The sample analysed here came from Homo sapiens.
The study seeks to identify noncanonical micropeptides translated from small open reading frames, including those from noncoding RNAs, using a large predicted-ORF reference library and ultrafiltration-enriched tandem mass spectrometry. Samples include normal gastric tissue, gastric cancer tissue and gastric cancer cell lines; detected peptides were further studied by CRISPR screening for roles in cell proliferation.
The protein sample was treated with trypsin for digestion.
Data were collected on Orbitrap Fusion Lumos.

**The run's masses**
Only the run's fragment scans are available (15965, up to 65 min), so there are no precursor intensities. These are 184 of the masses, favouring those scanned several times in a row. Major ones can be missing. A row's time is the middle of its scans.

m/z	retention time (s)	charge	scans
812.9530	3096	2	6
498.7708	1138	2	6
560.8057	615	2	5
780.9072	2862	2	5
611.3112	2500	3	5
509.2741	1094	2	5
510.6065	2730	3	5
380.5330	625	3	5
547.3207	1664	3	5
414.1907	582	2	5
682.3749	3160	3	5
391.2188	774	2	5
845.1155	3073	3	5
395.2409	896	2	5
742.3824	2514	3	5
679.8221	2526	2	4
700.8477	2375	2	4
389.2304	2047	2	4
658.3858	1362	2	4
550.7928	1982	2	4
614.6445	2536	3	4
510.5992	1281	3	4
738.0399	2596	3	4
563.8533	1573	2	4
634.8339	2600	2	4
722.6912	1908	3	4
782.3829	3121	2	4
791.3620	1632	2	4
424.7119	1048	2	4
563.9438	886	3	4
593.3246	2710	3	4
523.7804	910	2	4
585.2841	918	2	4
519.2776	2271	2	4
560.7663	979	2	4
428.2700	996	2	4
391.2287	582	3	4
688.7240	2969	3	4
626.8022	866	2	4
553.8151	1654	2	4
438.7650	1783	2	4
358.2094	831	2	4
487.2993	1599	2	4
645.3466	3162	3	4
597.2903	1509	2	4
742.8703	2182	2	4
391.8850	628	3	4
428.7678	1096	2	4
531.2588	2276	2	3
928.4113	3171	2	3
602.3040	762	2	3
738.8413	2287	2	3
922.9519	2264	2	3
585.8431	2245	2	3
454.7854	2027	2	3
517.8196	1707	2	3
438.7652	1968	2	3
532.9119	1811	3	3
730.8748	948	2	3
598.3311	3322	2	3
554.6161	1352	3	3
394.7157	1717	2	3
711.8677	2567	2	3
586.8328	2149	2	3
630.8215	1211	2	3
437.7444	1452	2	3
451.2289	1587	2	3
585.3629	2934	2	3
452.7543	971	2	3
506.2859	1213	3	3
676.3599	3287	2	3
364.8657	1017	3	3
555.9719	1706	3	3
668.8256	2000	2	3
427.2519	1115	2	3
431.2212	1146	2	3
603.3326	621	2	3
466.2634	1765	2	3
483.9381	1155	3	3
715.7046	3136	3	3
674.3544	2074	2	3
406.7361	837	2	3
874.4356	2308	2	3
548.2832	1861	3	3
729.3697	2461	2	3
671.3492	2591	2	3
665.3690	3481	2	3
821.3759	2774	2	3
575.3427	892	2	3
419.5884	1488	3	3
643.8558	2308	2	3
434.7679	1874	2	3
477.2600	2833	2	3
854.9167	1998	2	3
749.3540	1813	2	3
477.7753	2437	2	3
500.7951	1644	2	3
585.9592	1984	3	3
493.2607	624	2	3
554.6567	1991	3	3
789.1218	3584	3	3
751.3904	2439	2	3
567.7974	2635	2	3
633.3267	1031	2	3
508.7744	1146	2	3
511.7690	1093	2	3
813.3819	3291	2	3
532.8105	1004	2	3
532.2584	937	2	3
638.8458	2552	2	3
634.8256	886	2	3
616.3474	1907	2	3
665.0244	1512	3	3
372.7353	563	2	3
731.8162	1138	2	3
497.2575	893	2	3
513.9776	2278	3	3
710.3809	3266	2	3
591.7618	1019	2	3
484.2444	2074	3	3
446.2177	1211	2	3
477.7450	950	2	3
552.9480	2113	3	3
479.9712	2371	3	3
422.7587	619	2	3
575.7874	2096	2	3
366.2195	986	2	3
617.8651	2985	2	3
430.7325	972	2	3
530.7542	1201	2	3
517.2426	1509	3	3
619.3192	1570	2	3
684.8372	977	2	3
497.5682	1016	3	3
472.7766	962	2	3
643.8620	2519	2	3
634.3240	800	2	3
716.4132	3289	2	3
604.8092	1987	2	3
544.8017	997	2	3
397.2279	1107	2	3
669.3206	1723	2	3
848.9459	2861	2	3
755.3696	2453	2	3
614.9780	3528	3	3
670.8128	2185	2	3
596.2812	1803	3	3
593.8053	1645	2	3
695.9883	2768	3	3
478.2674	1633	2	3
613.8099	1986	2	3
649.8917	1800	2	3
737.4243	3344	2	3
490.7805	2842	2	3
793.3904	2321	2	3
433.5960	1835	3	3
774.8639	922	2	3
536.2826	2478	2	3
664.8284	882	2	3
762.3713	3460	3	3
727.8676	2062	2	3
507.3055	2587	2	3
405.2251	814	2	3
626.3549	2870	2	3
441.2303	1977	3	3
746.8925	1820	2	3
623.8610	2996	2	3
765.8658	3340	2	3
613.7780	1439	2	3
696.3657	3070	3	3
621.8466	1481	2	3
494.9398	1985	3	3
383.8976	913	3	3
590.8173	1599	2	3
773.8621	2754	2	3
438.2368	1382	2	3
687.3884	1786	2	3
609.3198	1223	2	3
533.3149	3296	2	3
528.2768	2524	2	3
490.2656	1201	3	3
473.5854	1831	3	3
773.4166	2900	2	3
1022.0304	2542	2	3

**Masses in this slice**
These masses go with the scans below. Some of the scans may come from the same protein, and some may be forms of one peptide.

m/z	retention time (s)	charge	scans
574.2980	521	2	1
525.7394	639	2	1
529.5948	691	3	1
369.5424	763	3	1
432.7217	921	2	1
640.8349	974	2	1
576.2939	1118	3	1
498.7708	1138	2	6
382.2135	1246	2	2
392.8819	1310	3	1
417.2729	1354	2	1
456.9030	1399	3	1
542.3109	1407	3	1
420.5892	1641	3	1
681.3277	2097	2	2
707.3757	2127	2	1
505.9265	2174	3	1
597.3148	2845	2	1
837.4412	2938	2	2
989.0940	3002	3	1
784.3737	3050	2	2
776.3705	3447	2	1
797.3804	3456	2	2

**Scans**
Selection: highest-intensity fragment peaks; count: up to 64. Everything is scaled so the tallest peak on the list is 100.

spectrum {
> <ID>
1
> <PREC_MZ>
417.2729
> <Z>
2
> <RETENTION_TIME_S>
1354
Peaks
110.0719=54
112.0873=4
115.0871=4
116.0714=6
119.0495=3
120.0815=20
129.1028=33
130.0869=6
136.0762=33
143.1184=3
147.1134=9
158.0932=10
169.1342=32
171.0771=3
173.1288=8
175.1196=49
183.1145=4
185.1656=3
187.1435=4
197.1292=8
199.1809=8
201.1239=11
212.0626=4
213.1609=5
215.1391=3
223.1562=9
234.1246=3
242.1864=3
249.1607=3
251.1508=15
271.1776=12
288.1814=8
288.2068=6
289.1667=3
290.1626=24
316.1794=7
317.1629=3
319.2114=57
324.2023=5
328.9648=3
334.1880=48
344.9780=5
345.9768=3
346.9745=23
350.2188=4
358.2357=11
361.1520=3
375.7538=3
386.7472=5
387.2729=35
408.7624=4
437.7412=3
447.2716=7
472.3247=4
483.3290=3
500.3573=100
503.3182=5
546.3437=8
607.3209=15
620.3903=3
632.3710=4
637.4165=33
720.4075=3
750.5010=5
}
Peptide: HLVPVLR
Certainty: fairly confident
Next best: n/a
Explained peaks: H immonium = 110.07; R-17 immonium = 112.09; y1-17 = 158.09; y1 = 175.12; a2 = 223.16; b2 = 251.15; y2-17 = 271.18; y2 = 288.21; b3 = 350.22; y3 = 387.27; precursor-17^2+ = 408.76; b4 = 447.27; b5 = 546.34

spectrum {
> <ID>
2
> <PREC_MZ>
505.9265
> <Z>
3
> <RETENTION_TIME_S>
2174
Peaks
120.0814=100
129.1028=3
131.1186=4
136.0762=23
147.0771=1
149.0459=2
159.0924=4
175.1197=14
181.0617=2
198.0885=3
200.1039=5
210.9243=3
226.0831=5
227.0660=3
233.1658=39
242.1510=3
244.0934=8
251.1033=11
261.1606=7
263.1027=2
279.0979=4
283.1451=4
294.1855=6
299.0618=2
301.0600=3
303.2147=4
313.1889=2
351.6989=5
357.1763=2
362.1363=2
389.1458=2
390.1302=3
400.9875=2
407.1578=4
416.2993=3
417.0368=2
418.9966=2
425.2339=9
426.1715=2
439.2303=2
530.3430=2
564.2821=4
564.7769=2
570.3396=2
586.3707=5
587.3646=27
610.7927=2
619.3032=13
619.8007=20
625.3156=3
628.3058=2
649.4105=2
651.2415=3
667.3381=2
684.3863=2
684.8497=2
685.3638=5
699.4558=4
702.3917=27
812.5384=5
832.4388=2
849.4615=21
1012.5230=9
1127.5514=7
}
Peptide: FLQDYFDGNLKR
Certainty: confident
Next best: n/a
Explained peaks: F immonium = 120.08; Y immonium = 136.08; y1 = 175.12; a2 = 233.17; int. LQ = 242.15; int. QD = 244.09; int. DY-28 = 251.10; b2 = 261.16; int. FD = 263.10; int. DY = 279.10; y5^2+ = 294.19; y2 = 303.21; y6^2+ = 351.70; int. LQD = 357.18; int. QDY = 407.16; y3 = 416.30; y7^2+ = 425.23; y4 = 530.34; y9^2+ = 564.28; y5-17 = 570.34; y5 = 587.36; y10-18^2+ = 619.30; y10-17^2+ = 619.80; y10^2+ = 628.31; y6-18 = 684.39; y11^2+ = 684.85; y6-17 = 685.36; y6 = 702.39; y7-17 = 832.44; y7 = 849.46; y8 = 1012.52; y9 = 1127.55

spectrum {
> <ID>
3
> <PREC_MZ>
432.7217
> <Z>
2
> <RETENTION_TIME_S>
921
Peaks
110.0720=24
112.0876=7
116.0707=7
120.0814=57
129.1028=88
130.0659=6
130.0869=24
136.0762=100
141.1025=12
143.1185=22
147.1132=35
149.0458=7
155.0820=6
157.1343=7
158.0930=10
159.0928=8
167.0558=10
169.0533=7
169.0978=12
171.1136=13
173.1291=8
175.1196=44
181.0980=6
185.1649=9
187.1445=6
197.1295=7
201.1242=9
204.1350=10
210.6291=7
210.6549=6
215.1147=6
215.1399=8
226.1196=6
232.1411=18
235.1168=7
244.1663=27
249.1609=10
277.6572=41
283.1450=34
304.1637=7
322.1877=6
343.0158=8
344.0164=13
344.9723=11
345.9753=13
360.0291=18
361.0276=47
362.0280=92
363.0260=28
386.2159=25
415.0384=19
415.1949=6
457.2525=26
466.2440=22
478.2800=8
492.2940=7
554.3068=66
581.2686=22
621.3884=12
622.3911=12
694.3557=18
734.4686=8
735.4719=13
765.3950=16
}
Peptide: YFPAGPGR
Certainty: confident
Next best: n/a
Explained peaks: R-17 immonium = 112.09; F immonium = 120.08; Y immonium = 136.08; y1-17 = 158.09; y1 = 175.12; y2-17 = 215.11; int. PAG = 226.12; y2 = 232.14; y6^2+ = 277.66; a2 = 283.15; y4 = 386.22; y5 = 457.25; y6 = 554.31
Further peaks fit a co-eluting peptide: VAIDAGYR (2+, m/z 432.73): b2 = 171.11; y4 = 466.24; y5 = 581.27; y6 = 694.36; y7 = 765.40

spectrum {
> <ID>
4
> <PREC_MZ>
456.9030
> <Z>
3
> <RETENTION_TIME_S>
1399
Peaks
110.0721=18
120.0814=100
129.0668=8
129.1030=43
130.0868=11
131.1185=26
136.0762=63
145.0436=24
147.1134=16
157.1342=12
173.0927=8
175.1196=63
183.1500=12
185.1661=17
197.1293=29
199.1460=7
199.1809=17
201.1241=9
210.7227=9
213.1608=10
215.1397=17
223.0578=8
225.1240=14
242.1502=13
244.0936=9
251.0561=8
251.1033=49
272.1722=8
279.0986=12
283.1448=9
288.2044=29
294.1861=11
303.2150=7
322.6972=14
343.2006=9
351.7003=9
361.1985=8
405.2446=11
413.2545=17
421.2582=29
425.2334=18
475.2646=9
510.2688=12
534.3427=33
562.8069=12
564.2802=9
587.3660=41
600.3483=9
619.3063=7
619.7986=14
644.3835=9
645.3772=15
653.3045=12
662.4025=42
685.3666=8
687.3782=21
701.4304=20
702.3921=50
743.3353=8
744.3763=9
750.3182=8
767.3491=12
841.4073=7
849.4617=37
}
Against scan 2, the neutral mass is about 147.07 Da lighter. Recurring here: that scan's y2, y5, y5^2+, y6, y6^2+, y7, y7^2+ and y9^2+.
Peptide: LQDYFDGNLKR
Certainty: confident
Next best: n/a
Explained peaks: F immonium = 120.08; Y immonium = 136.08; y1 = 175.12; b2-17 = 225.12; b2 = 242.15; y5^2+ = 294.19; y2 = 303.22; y6^2+ = 351.70; int. GNLK = 413.25; y7^2+ = 425.23; y9^2+ = 564.28; y5 = 587.37; y10-18^2+ = 619.31; y10-17^2+ = 619.80; y6-17 = 685.37; y6 = 702.39; y7 = 849.46

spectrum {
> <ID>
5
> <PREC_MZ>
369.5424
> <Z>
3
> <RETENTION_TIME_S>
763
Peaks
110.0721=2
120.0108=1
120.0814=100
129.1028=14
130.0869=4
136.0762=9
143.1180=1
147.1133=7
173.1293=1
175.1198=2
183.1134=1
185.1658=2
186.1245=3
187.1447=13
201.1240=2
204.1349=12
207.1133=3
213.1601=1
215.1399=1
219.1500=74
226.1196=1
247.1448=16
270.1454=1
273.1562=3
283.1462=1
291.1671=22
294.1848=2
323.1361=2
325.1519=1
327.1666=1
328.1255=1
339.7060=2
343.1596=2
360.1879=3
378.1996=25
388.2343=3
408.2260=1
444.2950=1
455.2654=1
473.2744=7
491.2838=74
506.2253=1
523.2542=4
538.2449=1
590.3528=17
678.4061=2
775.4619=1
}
Peptide: YAPPPHVIGR
Certainty: tentative
Next best: n/a
Explained peaks: H immonium = 110.07; Y immonium = 136.08; y1 = 175.12; a2 = 207.11; y6^2+ = 339.71; y7^2+ = 388.23; y4 = 444.30; y6 = 678.41; y7 = 775.46

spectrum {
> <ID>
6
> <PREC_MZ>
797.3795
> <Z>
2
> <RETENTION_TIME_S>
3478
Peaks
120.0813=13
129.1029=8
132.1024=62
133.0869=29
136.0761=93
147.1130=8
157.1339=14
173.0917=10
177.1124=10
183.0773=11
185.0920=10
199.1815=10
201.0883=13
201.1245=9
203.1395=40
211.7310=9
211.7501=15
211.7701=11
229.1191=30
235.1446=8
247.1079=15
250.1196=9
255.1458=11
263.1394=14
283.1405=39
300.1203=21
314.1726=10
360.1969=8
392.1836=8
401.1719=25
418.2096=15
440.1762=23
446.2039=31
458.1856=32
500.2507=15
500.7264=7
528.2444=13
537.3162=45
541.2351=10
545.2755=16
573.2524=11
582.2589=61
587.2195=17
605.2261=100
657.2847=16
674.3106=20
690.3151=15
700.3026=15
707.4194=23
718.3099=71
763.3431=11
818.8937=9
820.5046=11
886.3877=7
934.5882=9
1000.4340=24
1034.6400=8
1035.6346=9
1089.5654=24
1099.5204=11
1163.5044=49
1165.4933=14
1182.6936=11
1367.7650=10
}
Peptide: [Delta:H(2)C(2)]-TGDTGM[Oxidation]LPANYVEAI
Certainty: fairly confident
Next best: n/a
Explained peaks: y1 = 132.10; Y immonium = 136.08; int. EA-28 = 173.09; int. EA-18 = 183.08; b2 = 185.09; int. EA = 201.09; int. VE-28 = 201.12; y2 = 203.14; int. VE = 229.12; int. YV-28 = 235.14; int. YV = 263.14; int. PAN = 283.14; b3 = 300.12; y3-18 = 314.17; int. YVE = 392.18; b4 = 401.17; b5-18 = 440.18; int. PANY = 446.20; b5 = 458.19; int. PANYV = 545.28; b6-18 = 587.22; b6 = 605.23; a7 = 690.32; b7-18 = 700.30; b7 = 718.31; b9 = 886.39; b10 = 1000.43; b11 = 1163.50

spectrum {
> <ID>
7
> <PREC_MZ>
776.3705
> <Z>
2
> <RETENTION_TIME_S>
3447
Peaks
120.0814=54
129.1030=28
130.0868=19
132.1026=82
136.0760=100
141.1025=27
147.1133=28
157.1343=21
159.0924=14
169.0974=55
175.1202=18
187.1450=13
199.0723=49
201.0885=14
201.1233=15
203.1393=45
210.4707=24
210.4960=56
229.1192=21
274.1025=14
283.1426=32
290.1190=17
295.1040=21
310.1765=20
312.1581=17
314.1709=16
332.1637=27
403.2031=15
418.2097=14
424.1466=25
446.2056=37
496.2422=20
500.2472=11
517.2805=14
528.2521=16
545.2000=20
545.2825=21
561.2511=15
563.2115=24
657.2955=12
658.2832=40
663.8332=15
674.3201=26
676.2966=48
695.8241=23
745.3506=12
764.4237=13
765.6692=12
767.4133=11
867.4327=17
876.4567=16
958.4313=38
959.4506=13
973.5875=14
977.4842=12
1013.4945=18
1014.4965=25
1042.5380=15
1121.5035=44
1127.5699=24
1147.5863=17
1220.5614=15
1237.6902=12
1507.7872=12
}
Relative to scan 6, the neutral mass is about 42.02 Da lighter. Shared peaks include scan 6's y1 and y2. Shifted by that mass: that scan's b6 to 563.21, b7 to 676.30, b10 to 958.43, b11 to 1121.50.
Peptide: TGDTGMLPANYVEAI
Certainty: confident
Next best: n/a
Explained peaks: y1 = 132.10; Y immonium = 136.08; y2 = 203.14; b3 = 274.10; int. PAN = 283.14; int. TGM = 290.12; y3-18 = 314.17; int. TGML = 403.20; int. PANY = 446.21; b6-18 = 545.20; b6 = 563.21; b7-18 = 658.28; int. PANYVE = 674.32; b7 = 676.30; y8 = 876.46; b10 = 958.43; b11 = 1121.50; b12 = 1220.56

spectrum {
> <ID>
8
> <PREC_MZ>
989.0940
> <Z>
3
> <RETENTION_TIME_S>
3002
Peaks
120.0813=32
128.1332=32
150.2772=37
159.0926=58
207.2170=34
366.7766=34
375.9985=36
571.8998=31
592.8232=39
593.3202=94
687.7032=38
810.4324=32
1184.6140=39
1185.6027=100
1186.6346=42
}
Peptide: not identified

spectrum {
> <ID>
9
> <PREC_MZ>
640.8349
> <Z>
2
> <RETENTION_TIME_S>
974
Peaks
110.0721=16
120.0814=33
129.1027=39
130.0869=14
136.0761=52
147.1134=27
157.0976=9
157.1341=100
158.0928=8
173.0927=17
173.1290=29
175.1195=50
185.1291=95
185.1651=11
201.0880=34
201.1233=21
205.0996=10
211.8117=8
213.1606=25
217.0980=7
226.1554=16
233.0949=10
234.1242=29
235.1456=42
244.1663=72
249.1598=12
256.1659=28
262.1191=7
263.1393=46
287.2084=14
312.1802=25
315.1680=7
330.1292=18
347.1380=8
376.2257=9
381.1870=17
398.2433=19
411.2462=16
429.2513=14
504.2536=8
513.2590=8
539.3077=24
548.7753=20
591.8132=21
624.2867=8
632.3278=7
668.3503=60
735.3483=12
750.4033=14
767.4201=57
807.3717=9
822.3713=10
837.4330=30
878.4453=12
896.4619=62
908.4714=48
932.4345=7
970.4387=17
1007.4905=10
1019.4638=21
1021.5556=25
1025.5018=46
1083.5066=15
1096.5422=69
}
Peptide: ALAEEVEQVHR
Certainty: confident
Next best: n/a
Explained peaks: H immonium = 110.07; a2 = 157.13; y1-17 = 158.09; int. AE-28 = 173.09; y1 = 175.12; b2 = 185.13; int. AE = 201.09; b3 = 256.17; y2 = 312.18; int. AEE = 330.13; y3 = 411.25; y8-18^2+ = 504.25; y8^2+ = 513.26; y4 = 539.31; y9^2+ = 548.78; precursor-17^2+ = 632.33; y5 = 668.35; y6 = 767.42; y7-18 = 878.45; y7 = 896.46; y8-18 = 1007.49; y8 = 1025.50; y9 = 1096.54

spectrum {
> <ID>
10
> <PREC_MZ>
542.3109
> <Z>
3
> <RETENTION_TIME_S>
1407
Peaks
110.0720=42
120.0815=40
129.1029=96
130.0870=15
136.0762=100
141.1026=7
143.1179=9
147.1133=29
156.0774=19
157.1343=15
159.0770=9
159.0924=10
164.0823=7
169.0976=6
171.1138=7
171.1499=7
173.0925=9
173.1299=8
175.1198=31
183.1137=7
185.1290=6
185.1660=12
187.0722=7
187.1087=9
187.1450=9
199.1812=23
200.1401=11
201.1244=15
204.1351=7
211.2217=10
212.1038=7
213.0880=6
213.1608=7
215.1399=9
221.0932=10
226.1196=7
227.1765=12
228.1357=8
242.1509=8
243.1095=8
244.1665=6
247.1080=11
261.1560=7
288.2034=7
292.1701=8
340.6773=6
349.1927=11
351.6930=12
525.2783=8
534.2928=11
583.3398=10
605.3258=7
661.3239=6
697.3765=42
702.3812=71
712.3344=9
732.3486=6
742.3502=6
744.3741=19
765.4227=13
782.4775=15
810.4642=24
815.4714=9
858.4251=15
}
Peptide: GRGALQNIIPASTGAAK
Certainty: confident
Next best: n/a
Explained peaks: y1-18 = 129.10; y1-17 = 130.09; y1 = 147.11; y2-18 = 200.14; y2-17 = 201.12; b5^2+ = 228.14; int. GAL = 242.15; b6^2+ = 292.17; b7-17^2+ = 340.68; b7^2+ = 349.19; y8^2+ = 351.69; y6 = 534.29; b6 = 583.34; y7 = 605.33; b7 = 697.38; y8 = 702.38; b8 = 810.46; y9 = 815.47

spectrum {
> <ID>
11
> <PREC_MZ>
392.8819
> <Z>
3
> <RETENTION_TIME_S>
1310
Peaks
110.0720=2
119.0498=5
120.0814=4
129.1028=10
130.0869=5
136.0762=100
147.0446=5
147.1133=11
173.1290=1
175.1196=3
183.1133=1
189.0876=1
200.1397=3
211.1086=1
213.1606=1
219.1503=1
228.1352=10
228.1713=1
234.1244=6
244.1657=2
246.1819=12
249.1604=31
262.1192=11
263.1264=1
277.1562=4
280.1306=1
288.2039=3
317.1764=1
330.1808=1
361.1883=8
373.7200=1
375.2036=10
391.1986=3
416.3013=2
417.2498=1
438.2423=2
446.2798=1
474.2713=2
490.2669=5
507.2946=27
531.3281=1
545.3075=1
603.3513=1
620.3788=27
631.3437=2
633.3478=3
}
Peptide: [Acetyl]-EFVTALADLR
Certainty: tentative
Next best: n/a
Explained peaks: F immonium = 120.08; y1 = 175.12; y2 = 288.20; y4 = 474.27

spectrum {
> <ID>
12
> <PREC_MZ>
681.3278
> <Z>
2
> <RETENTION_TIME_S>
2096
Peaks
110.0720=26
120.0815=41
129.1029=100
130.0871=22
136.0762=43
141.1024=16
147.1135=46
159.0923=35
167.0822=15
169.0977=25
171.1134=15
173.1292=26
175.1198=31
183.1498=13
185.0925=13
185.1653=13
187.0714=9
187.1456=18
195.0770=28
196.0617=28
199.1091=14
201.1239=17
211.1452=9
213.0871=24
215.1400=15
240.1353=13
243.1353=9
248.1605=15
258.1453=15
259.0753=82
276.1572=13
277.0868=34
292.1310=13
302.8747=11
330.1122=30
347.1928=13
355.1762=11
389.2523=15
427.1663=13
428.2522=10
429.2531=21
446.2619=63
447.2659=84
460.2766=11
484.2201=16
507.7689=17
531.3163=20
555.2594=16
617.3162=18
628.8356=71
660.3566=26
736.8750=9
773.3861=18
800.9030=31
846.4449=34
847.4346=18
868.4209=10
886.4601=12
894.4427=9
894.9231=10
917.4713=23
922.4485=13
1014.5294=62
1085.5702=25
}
Peptide: EM[Oxidation]APAWEALAEK
Certainty: confident
Next best: n/a
Explained peaks: y1-18 = 129.10; y1-17 = 130.09; y1 = 147.11; W immonium = 159.09; b2-64 = 213.09; int. APA = 240.14; y2-18 = 258.15; b2-18 = 259.08; y2 = 276.16; b2 = 277.09; b3-18 = 330.11; y3 = 347.19; int. PAW = 355.18; b4-18 = 427.17; y4 = 460.28; int. PAWE = 484.22; y9^2+ = 507.77; y5 = 531.32; int. PAWEA = 555.26; y6 = 660.36; y7 = 846.44; y8 = 917.47; y9 = 1014.53; y10 = 1085.57

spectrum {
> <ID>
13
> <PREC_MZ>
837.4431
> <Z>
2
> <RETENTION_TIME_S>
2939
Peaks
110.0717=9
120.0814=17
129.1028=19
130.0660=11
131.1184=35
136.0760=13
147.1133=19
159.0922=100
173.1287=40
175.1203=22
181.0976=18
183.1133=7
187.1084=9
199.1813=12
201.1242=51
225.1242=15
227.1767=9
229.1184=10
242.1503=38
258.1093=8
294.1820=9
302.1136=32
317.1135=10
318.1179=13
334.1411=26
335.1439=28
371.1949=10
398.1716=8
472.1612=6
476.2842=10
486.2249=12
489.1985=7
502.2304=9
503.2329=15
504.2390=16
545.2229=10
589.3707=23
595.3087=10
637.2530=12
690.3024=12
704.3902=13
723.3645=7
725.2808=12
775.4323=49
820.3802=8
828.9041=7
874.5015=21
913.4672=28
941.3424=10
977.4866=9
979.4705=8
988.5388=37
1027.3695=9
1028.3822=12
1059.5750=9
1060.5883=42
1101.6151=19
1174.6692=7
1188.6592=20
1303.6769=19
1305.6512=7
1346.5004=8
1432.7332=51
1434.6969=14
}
Peptide: LQEDSLNVADLTSLR
Certainty: confident
Next best: n/a
Explained peaks: y1 = 175.12; b2-17 = 225.12; b2 = 242.15; b3 = 371.19; y4 = 476.28; b4 = 486.22; y5 = 589.37; y6 = 704.39; y7 = 775.43; y8 = 874.50; y9 = 988.54; y10 = 1101.62; y11 = 1188.66; y12 = 1303.68; y13 = 1432.73

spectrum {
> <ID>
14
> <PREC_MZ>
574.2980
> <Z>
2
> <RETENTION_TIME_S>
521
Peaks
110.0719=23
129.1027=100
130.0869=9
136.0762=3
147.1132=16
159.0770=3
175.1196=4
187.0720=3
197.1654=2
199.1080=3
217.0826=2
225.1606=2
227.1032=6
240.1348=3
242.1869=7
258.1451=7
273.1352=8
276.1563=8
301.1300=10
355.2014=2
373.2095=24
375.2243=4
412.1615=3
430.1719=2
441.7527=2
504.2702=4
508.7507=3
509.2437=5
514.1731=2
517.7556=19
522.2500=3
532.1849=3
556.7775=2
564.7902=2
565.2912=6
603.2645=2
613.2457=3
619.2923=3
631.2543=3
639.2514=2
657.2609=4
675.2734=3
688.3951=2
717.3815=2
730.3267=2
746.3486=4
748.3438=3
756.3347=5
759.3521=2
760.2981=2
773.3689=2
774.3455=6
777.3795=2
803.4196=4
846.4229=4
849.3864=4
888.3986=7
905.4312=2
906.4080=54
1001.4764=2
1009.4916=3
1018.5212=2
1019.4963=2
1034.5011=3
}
Peptide: LKGTEDEVEK
Certainty: confident
Next best: n/a
Explained peaks: y1-18 = 129.10; y1-17 = 130.09; y1 = 147.11; b2-17 = 225.16; b2 = 242.19; y2-18 = 258.15; y2 = 276.16; y3 = 375.22; y4 = 504.27; y9-18^2+ = 508.75; y9-17^2+ = 509.24; y9^2+ = 517.76; precursor-18^2+ = 565.29; y5 = 619.29; y6-18 = 730.33; y6 = 748.34; b7 = 773.37; y7 = 849.39; y8-18 = 888.40; y8 = 906.41; b9 = 1001.48; y9 = 1034.50
Further peaks fit a co-eluting peptide: HYEGSTVPEK (2+, m/z 573.78): b2 = 301.13; y3 = 373.21; b3 = 430.17; b6 = 675.27; y7 = 717.38; b7 = 774.35; y8 = 846.42; y9 = 1009.49

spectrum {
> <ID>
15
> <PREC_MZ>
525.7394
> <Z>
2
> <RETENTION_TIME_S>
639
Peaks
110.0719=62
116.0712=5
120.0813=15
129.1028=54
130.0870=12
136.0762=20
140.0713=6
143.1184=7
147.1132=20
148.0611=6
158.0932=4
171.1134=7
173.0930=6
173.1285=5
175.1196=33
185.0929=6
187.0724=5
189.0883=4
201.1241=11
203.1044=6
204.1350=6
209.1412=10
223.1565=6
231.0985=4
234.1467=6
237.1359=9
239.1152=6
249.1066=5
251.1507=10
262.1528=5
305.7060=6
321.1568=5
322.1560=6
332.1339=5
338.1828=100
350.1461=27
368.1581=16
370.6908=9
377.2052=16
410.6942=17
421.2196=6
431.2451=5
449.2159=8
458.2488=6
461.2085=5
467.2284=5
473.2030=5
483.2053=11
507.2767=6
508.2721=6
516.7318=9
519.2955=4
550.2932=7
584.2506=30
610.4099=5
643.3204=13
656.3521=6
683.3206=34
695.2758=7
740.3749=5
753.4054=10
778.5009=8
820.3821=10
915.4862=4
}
Peptide: ETHVMDYR
Certainty: confident
Next best: n/a
Explained peaks: H immonium = 110.07; Y immonium = 136.08; y1-17 = 158.09; y1 = 175.12; a2 = 203.10; int. HV-28 = 209.14; b2 = 231.10; int. HV = 237.14; int. TH = 239.12; y2-17 = 321.16; y2 = 338.18; b3-18 = 350.15; b3 = 368.16; y6^2+ = 410.69; b4-18 = 449.22; b4 = 467.23; int. HVMD = 483.21; precursor-18^2+ = 516.73; y4 = 584.25; y5 = 683.32; y6 = 820.38

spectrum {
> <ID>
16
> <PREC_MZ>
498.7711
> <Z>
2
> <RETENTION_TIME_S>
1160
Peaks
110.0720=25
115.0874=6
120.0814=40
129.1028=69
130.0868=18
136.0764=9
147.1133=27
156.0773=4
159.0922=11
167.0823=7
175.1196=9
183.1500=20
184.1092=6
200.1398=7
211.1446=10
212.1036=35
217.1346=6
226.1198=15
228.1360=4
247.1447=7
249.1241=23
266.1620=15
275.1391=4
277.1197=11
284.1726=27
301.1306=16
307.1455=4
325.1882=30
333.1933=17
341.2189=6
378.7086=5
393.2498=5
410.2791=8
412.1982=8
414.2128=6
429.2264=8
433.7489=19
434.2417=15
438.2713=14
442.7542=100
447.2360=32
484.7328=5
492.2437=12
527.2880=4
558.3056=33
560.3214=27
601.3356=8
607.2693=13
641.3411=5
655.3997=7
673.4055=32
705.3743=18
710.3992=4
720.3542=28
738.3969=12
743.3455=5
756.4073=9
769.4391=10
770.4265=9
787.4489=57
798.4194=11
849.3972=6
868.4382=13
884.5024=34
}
Peptide: KYFPQWK
Certainty: confident
Next best: n/a
Explained peaks: F immonium = 120.08; y1-18 = 129.10; y1-17 = 130.09; Y immonium = 136.08; y1 = 147.11; W immonium = 159.09; b2-17 = 275.14; y2 = 333.19; y4 = 558.31; y5 = 705.37; y6 = 868.44

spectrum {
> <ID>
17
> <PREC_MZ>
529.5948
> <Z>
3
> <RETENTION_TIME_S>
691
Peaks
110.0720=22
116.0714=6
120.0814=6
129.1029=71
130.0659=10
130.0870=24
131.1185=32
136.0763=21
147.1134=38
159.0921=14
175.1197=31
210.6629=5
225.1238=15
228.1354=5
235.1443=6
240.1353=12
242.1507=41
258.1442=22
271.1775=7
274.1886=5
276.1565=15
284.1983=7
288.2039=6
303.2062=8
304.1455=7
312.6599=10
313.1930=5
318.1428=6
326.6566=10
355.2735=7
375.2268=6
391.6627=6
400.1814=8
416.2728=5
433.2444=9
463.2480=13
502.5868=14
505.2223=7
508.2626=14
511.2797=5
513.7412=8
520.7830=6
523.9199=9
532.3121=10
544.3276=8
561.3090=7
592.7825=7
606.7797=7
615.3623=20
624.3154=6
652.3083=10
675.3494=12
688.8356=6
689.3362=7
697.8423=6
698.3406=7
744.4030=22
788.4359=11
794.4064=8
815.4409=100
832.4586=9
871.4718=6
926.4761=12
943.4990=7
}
Peptide: KEQEHM[Oxidation]INWVEK
Certainty: confident
Next best: n/a
Explained peaks: H immonium = 110.07; y1-18 = 129.10; y2-17^2+ = 130.07; y1-17 = 130.09; y1 = 147.11; W immonium = 159.09; b2-18 = 240.14; b2 = 258.14; y2 = 276.16; b5-17^2+ = 318.14; b5^2+ = 326.66; y3 = 375.23; b6-17^2+ = 391.66; b6^2+ = 400.18; b8-17^2+ = 505.22; precursor-64^3+ = 508.26; b8^2+ = 513.74; precursor-17^3+ = 523.92; y4 = 561.31; y9-17^2+ = 592.78; b9^2+ = 606.78; a5 = 624.32; b5 = 652.31; y5 = 675.35; y6 = 788.44; y7-64 = 871.47

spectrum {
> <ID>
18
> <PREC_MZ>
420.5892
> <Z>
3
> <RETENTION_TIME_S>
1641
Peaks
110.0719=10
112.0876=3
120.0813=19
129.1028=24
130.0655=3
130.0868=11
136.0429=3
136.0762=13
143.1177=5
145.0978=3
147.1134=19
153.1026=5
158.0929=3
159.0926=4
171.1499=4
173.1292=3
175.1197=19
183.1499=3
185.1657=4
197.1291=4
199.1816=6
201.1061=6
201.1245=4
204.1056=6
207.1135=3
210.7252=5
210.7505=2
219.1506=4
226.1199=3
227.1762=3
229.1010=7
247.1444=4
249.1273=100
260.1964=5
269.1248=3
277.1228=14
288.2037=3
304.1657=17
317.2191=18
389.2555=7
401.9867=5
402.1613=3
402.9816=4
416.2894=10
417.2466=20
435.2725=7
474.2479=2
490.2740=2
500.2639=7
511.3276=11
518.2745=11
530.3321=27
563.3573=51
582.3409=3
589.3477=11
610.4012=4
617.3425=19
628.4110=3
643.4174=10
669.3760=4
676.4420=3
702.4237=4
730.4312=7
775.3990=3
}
Peptide: RPYTVILIER
Certainty: confident
Next best: n/a
Explained peaks: R-17 immonium = 112.09; Y immonium = 136.08; y1-17 = 158.09; y1 = 175.12; y2 = 304.17; y3 = 417.25; b4-18 = 500.26; b4 = 518.27; y4 = 530.33; a5 = 589.35; b5 = 617.34; y5 = 643.42; b6 = 730.43

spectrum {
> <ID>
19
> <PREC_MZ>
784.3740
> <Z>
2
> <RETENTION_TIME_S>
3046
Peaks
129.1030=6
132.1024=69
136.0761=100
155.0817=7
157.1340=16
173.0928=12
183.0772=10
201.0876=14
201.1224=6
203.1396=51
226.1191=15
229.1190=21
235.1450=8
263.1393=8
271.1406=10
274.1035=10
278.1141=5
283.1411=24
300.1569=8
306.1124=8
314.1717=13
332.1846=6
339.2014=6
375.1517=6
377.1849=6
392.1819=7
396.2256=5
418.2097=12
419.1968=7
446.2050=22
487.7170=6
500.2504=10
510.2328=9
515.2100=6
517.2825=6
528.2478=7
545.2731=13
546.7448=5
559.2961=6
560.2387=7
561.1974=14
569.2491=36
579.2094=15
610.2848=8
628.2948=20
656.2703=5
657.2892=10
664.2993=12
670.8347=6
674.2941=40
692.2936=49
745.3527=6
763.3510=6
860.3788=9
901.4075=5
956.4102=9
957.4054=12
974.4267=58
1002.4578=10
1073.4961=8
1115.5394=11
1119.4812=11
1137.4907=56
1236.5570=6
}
Compared with scan 7, the neutral mass is about 16.01 Da heavier. Recurring here: scan 7's b3, y1 and y2. Shifted by that mass: that scan's b6 to 579.21, b7 to 692.29, b10 to 974.43, b11 to 1137.49, b12 to 1236.56.
Peptide: TGDTGM[Oxidation]LPANYVEAI
Certainty: confident
Next best: n/a
Explained peaks: y1 = 132.10; Y immonium = 136.08; int. EA-28 = 173.09; int. EA-18 = 183.08; int. EA = 201.09; int. VE-28 = 201.12; y2 = 203.14; int. VE = 229.12; int. YV-28 = 235.15; int. YV = 263.14; b3 = 274.10; int. NY = 278.11; int. PAN = 283.14; int. VEA = 300.16; int. TGM[Oxidation] = 306.11; y3-18 = 314.17; y3 = 332.18; b4 = 375.15; int. NYV = 377.18; int. YVE = 392.18; int. LPAN = 396.23; int. TGM[Oxidation]L = 419.20; int. PANY = 446.21; b6-64 = 515.21; int. PANYV = 545.27; b6-18 = 561.20; b6 = 579.21; b7-64 = 628.29; a7 = 664.30; b7 = 692.29; b9 = 860.38; b10-18 = 956.41; b10-17 = 957.41; b10 = 974.43; b11-64 = 1073.50; b11-18 = 1119.48; b11 = 1137.49; b12 = 1236.56

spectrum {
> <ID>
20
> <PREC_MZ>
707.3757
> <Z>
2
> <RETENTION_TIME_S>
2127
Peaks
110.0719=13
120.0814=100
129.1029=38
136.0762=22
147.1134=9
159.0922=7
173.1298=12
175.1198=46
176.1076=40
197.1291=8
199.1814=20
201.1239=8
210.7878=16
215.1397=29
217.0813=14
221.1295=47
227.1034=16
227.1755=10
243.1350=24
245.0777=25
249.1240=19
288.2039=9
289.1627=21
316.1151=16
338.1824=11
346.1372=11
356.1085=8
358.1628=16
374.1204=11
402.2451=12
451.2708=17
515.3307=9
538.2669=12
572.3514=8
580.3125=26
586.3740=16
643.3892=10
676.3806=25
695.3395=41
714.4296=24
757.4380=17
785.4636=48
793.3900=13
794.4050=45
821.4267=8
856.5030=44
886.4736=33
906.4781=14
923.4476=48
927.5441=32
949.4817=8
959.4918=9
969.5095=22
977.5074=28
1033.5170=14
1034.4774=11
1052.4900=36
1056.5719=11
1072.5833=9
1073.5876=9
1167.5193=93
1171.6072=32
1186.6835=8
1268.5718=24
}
Peptide: LEDEAAAQALIGGR
Certainty: confident
Next best: n/a
Explained peaks: y1 = 175.12; a2 = 215.14; b2 = 243.14; y3 = 289.16; int. DEA = 316.12; int. EDE-18 = 356.11; b3 = 358.16; int. EDE = 374.12; y4 = 402.25; y5 = 515.33; y6 = 586.37; y7 = 714.43; y8 = 785.46; y9 = 856.50; y10 = 927.54; y11 = 1056.57; y12 = 1171.61

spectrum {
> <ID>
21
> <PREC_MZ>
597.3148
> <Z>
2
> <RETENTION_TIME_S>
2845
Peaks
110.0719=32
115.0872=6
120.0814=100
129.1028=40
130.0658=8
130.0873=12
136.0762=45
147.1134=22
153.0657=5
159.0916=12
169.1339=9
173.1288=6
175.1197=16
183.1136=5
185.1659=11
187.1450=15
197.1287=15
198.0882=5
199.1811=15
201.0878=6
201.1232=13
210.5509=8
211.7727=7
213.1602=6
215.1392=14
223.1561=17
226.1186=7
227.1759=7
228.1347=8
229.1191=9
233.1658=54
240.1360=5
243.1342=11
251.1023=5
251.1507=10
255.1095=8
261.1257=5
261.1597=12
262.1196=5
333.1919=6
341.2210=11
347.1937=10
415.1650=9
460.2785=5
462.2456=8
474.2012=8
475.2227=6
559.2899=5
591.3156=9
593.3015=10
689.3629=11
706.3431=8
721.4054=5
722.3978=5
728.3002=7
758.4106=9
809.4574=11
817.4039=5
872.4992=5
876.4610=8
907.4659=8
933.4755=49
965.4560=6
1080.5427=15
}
Peptide: IFGGLDMLAEK
Certainty: confident
Next best: n/a
Explained peaks: F immonium = 120.08; y1-18 = 129.10; y1-17 = 130.09; y1 = 147.11; int. GGL = 228.13; a2 = 233.17; b2 = 261.16; int. FGG = 262.12; y3 = 347.19; y4 = 460.28; y5 = 591.32; y6 = 706.34; y8 = 876.46; y9 = 933.48; y10 = 1080.54

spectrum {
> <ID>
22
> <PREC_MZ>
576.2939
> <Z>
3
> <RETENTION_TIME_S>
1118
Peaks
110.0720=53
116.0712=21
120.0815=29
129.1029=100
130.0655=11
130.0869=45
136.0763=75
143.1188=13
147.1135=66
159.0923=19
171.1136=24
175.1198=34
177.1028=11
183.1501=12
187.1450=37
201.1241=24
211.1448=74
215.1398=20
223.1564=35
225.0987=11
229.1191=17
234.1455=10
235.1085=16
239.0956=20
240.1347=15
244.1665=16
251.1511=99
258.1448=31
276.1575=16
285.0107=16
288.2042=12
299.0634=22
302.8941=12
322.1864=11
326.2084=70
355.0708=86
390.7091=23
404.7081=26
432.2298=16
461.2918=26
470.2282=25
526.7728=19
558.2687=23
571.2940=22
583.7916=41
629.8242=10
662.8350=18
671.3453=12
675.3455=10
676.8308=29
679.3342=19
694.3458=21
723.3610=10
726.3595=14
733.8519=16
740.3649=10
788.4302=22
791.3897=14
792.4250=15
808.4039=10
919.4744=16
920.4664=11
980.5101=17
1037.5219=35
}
Against scan 17, the neutral mass is about 140.10 Da heavier. Recurring here: that scan's y1, y2, y5 and y6. Moved by the same mass, divided by the ion's charge: scan 17's b6^2+ to 470.23 (b7^2+ here), b8^2+ to 583.79 (b9^2+ here), b9^2+ to 676.83 (b10^2+ here).
Peptide: RKEQEHMINWVEK
Certainty: confident
Next best: n/a
Explained peaks: H immonium = 110.07; y1-18 = 129.10; y2-17^2+ = 130.07; y1-17 = 130.09; y1 = 147.11; W immonium = 159.09; y2-18 = 258.14; y2 = 276.16; b6^2+ = 404.71; b7^2+ = 470.23; b8^2+ = 526.77; b9^2+ = 583.79; b5 = 671.35; y5 = 675.35; b10^2+ = 676.83; b11^2+ = 726.36; y6 = 788.43; b6-17 = 791.39; b6 = 808.40; y7 = 919.47

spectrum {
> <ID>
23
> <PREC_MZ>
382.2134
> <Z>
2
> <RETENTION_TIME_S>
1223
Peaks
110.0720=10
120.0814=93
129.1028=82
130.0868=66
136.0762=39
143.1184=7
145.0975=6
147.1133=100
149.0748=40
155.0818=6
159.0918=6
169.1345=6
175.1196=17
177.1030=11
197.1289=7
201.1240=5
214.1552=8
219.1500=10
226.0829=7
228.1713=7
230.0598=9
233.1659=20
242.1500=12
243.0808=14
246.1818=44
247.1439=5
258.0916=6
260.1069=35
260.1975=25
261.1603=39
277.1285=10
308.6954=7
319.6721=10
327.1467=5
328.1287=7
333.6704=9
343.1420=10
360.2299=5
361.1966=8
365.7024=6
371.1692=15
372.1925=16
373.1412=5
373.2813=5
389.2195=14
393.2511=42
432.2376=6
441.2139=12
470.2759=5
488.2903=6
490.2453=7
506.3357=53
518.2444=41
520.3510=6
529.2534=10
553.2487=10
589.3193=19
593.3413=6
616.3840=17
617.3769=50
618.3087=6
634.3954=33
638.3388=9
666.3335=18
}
Peptide: unassigned

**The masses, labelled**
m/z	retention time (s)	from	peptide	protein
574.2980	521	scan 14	LKGTEDEVEK	TPM2
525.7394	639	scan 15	ETHVMDYR	PSME2
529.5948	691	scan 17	KEQEHM[Oxidation]INWVEK	ATP5PB
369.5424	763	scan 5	YAPPPHVIGR (uncertain)	APOL2, if the peptide is right
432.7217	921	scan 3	YFPAGPGR	PDIA2
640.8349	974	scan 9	ALAEEVEQVHR	APOL2
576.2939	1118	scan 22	RKEQEHMINWVEK	ATP5PB
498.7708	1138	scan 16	KYFPQWK	PGA3
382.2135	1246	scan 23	unlabelled	-
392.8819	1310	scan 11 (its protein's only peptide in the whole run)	[Acetyl]-EFVTALADLR (uncertain)	TRIM61, if the peptide is right (rests on one peptide)
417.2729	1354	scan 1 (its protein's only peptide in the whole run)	HLVPVLR	PCDH12 (rests on one peptide)
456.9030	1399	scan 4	LQDYFDGNLKR	PDIA3
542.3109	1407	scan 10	GRGALQNIIPASTGAAK	GAPDH
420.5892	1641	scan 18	RPYTVILIER	SBDS
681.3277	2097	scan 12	EM[Oxidation]APAWEALAEK	PDIA2
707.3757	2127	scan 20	LEDEAAAQALIGGR	PDIA2
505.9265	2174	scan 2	FLQDYFDGNLKR	PDIA3
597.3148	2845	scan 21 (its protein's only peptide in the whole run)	IFGGLDMLAEK	ANP32B (rests on one peptide)
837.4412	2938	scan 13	LQEDSLNVADLTSLR	PSME2
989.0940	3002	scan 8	unlabelled	-
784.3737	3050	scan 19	TGDTGM[Oxidation]LPANYVEAI	LASP1
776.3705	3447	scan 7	TGDTGMLPANYVEAI	LASP1
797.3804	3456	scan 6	[Delta:H(2)C(2)]-TGDTGM[Oxidation]LPANYVEAI	LASP1

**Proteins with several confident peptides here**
- Scans 2 and 4: 2 peptides of Protein disulfide-isomerase A3 (PDIA3, P30101). These scans cover residues 352-363 of its 505 residues.
- Scans 3, 12 and 20: 3 peptides of Protein disulfide-isomerase A2 (PDIA2, Q13087). These scans cover residues 158-171, 423-434 and 466-473 of its 525 residues.
- Scans 13 and 15: 2 peptides of Proteasome activator complex subunit 2 (PSME2, Q9UL46). These scans cover residues 47-61 and 181-188 of its 239 residues.
- Scans 17 and 22: 2 peptides of ATP synthase peripheral stalk subunit b, mitochondrial (ATP5PB, P24539). These scans cover residues 209-221 of its 256 residues.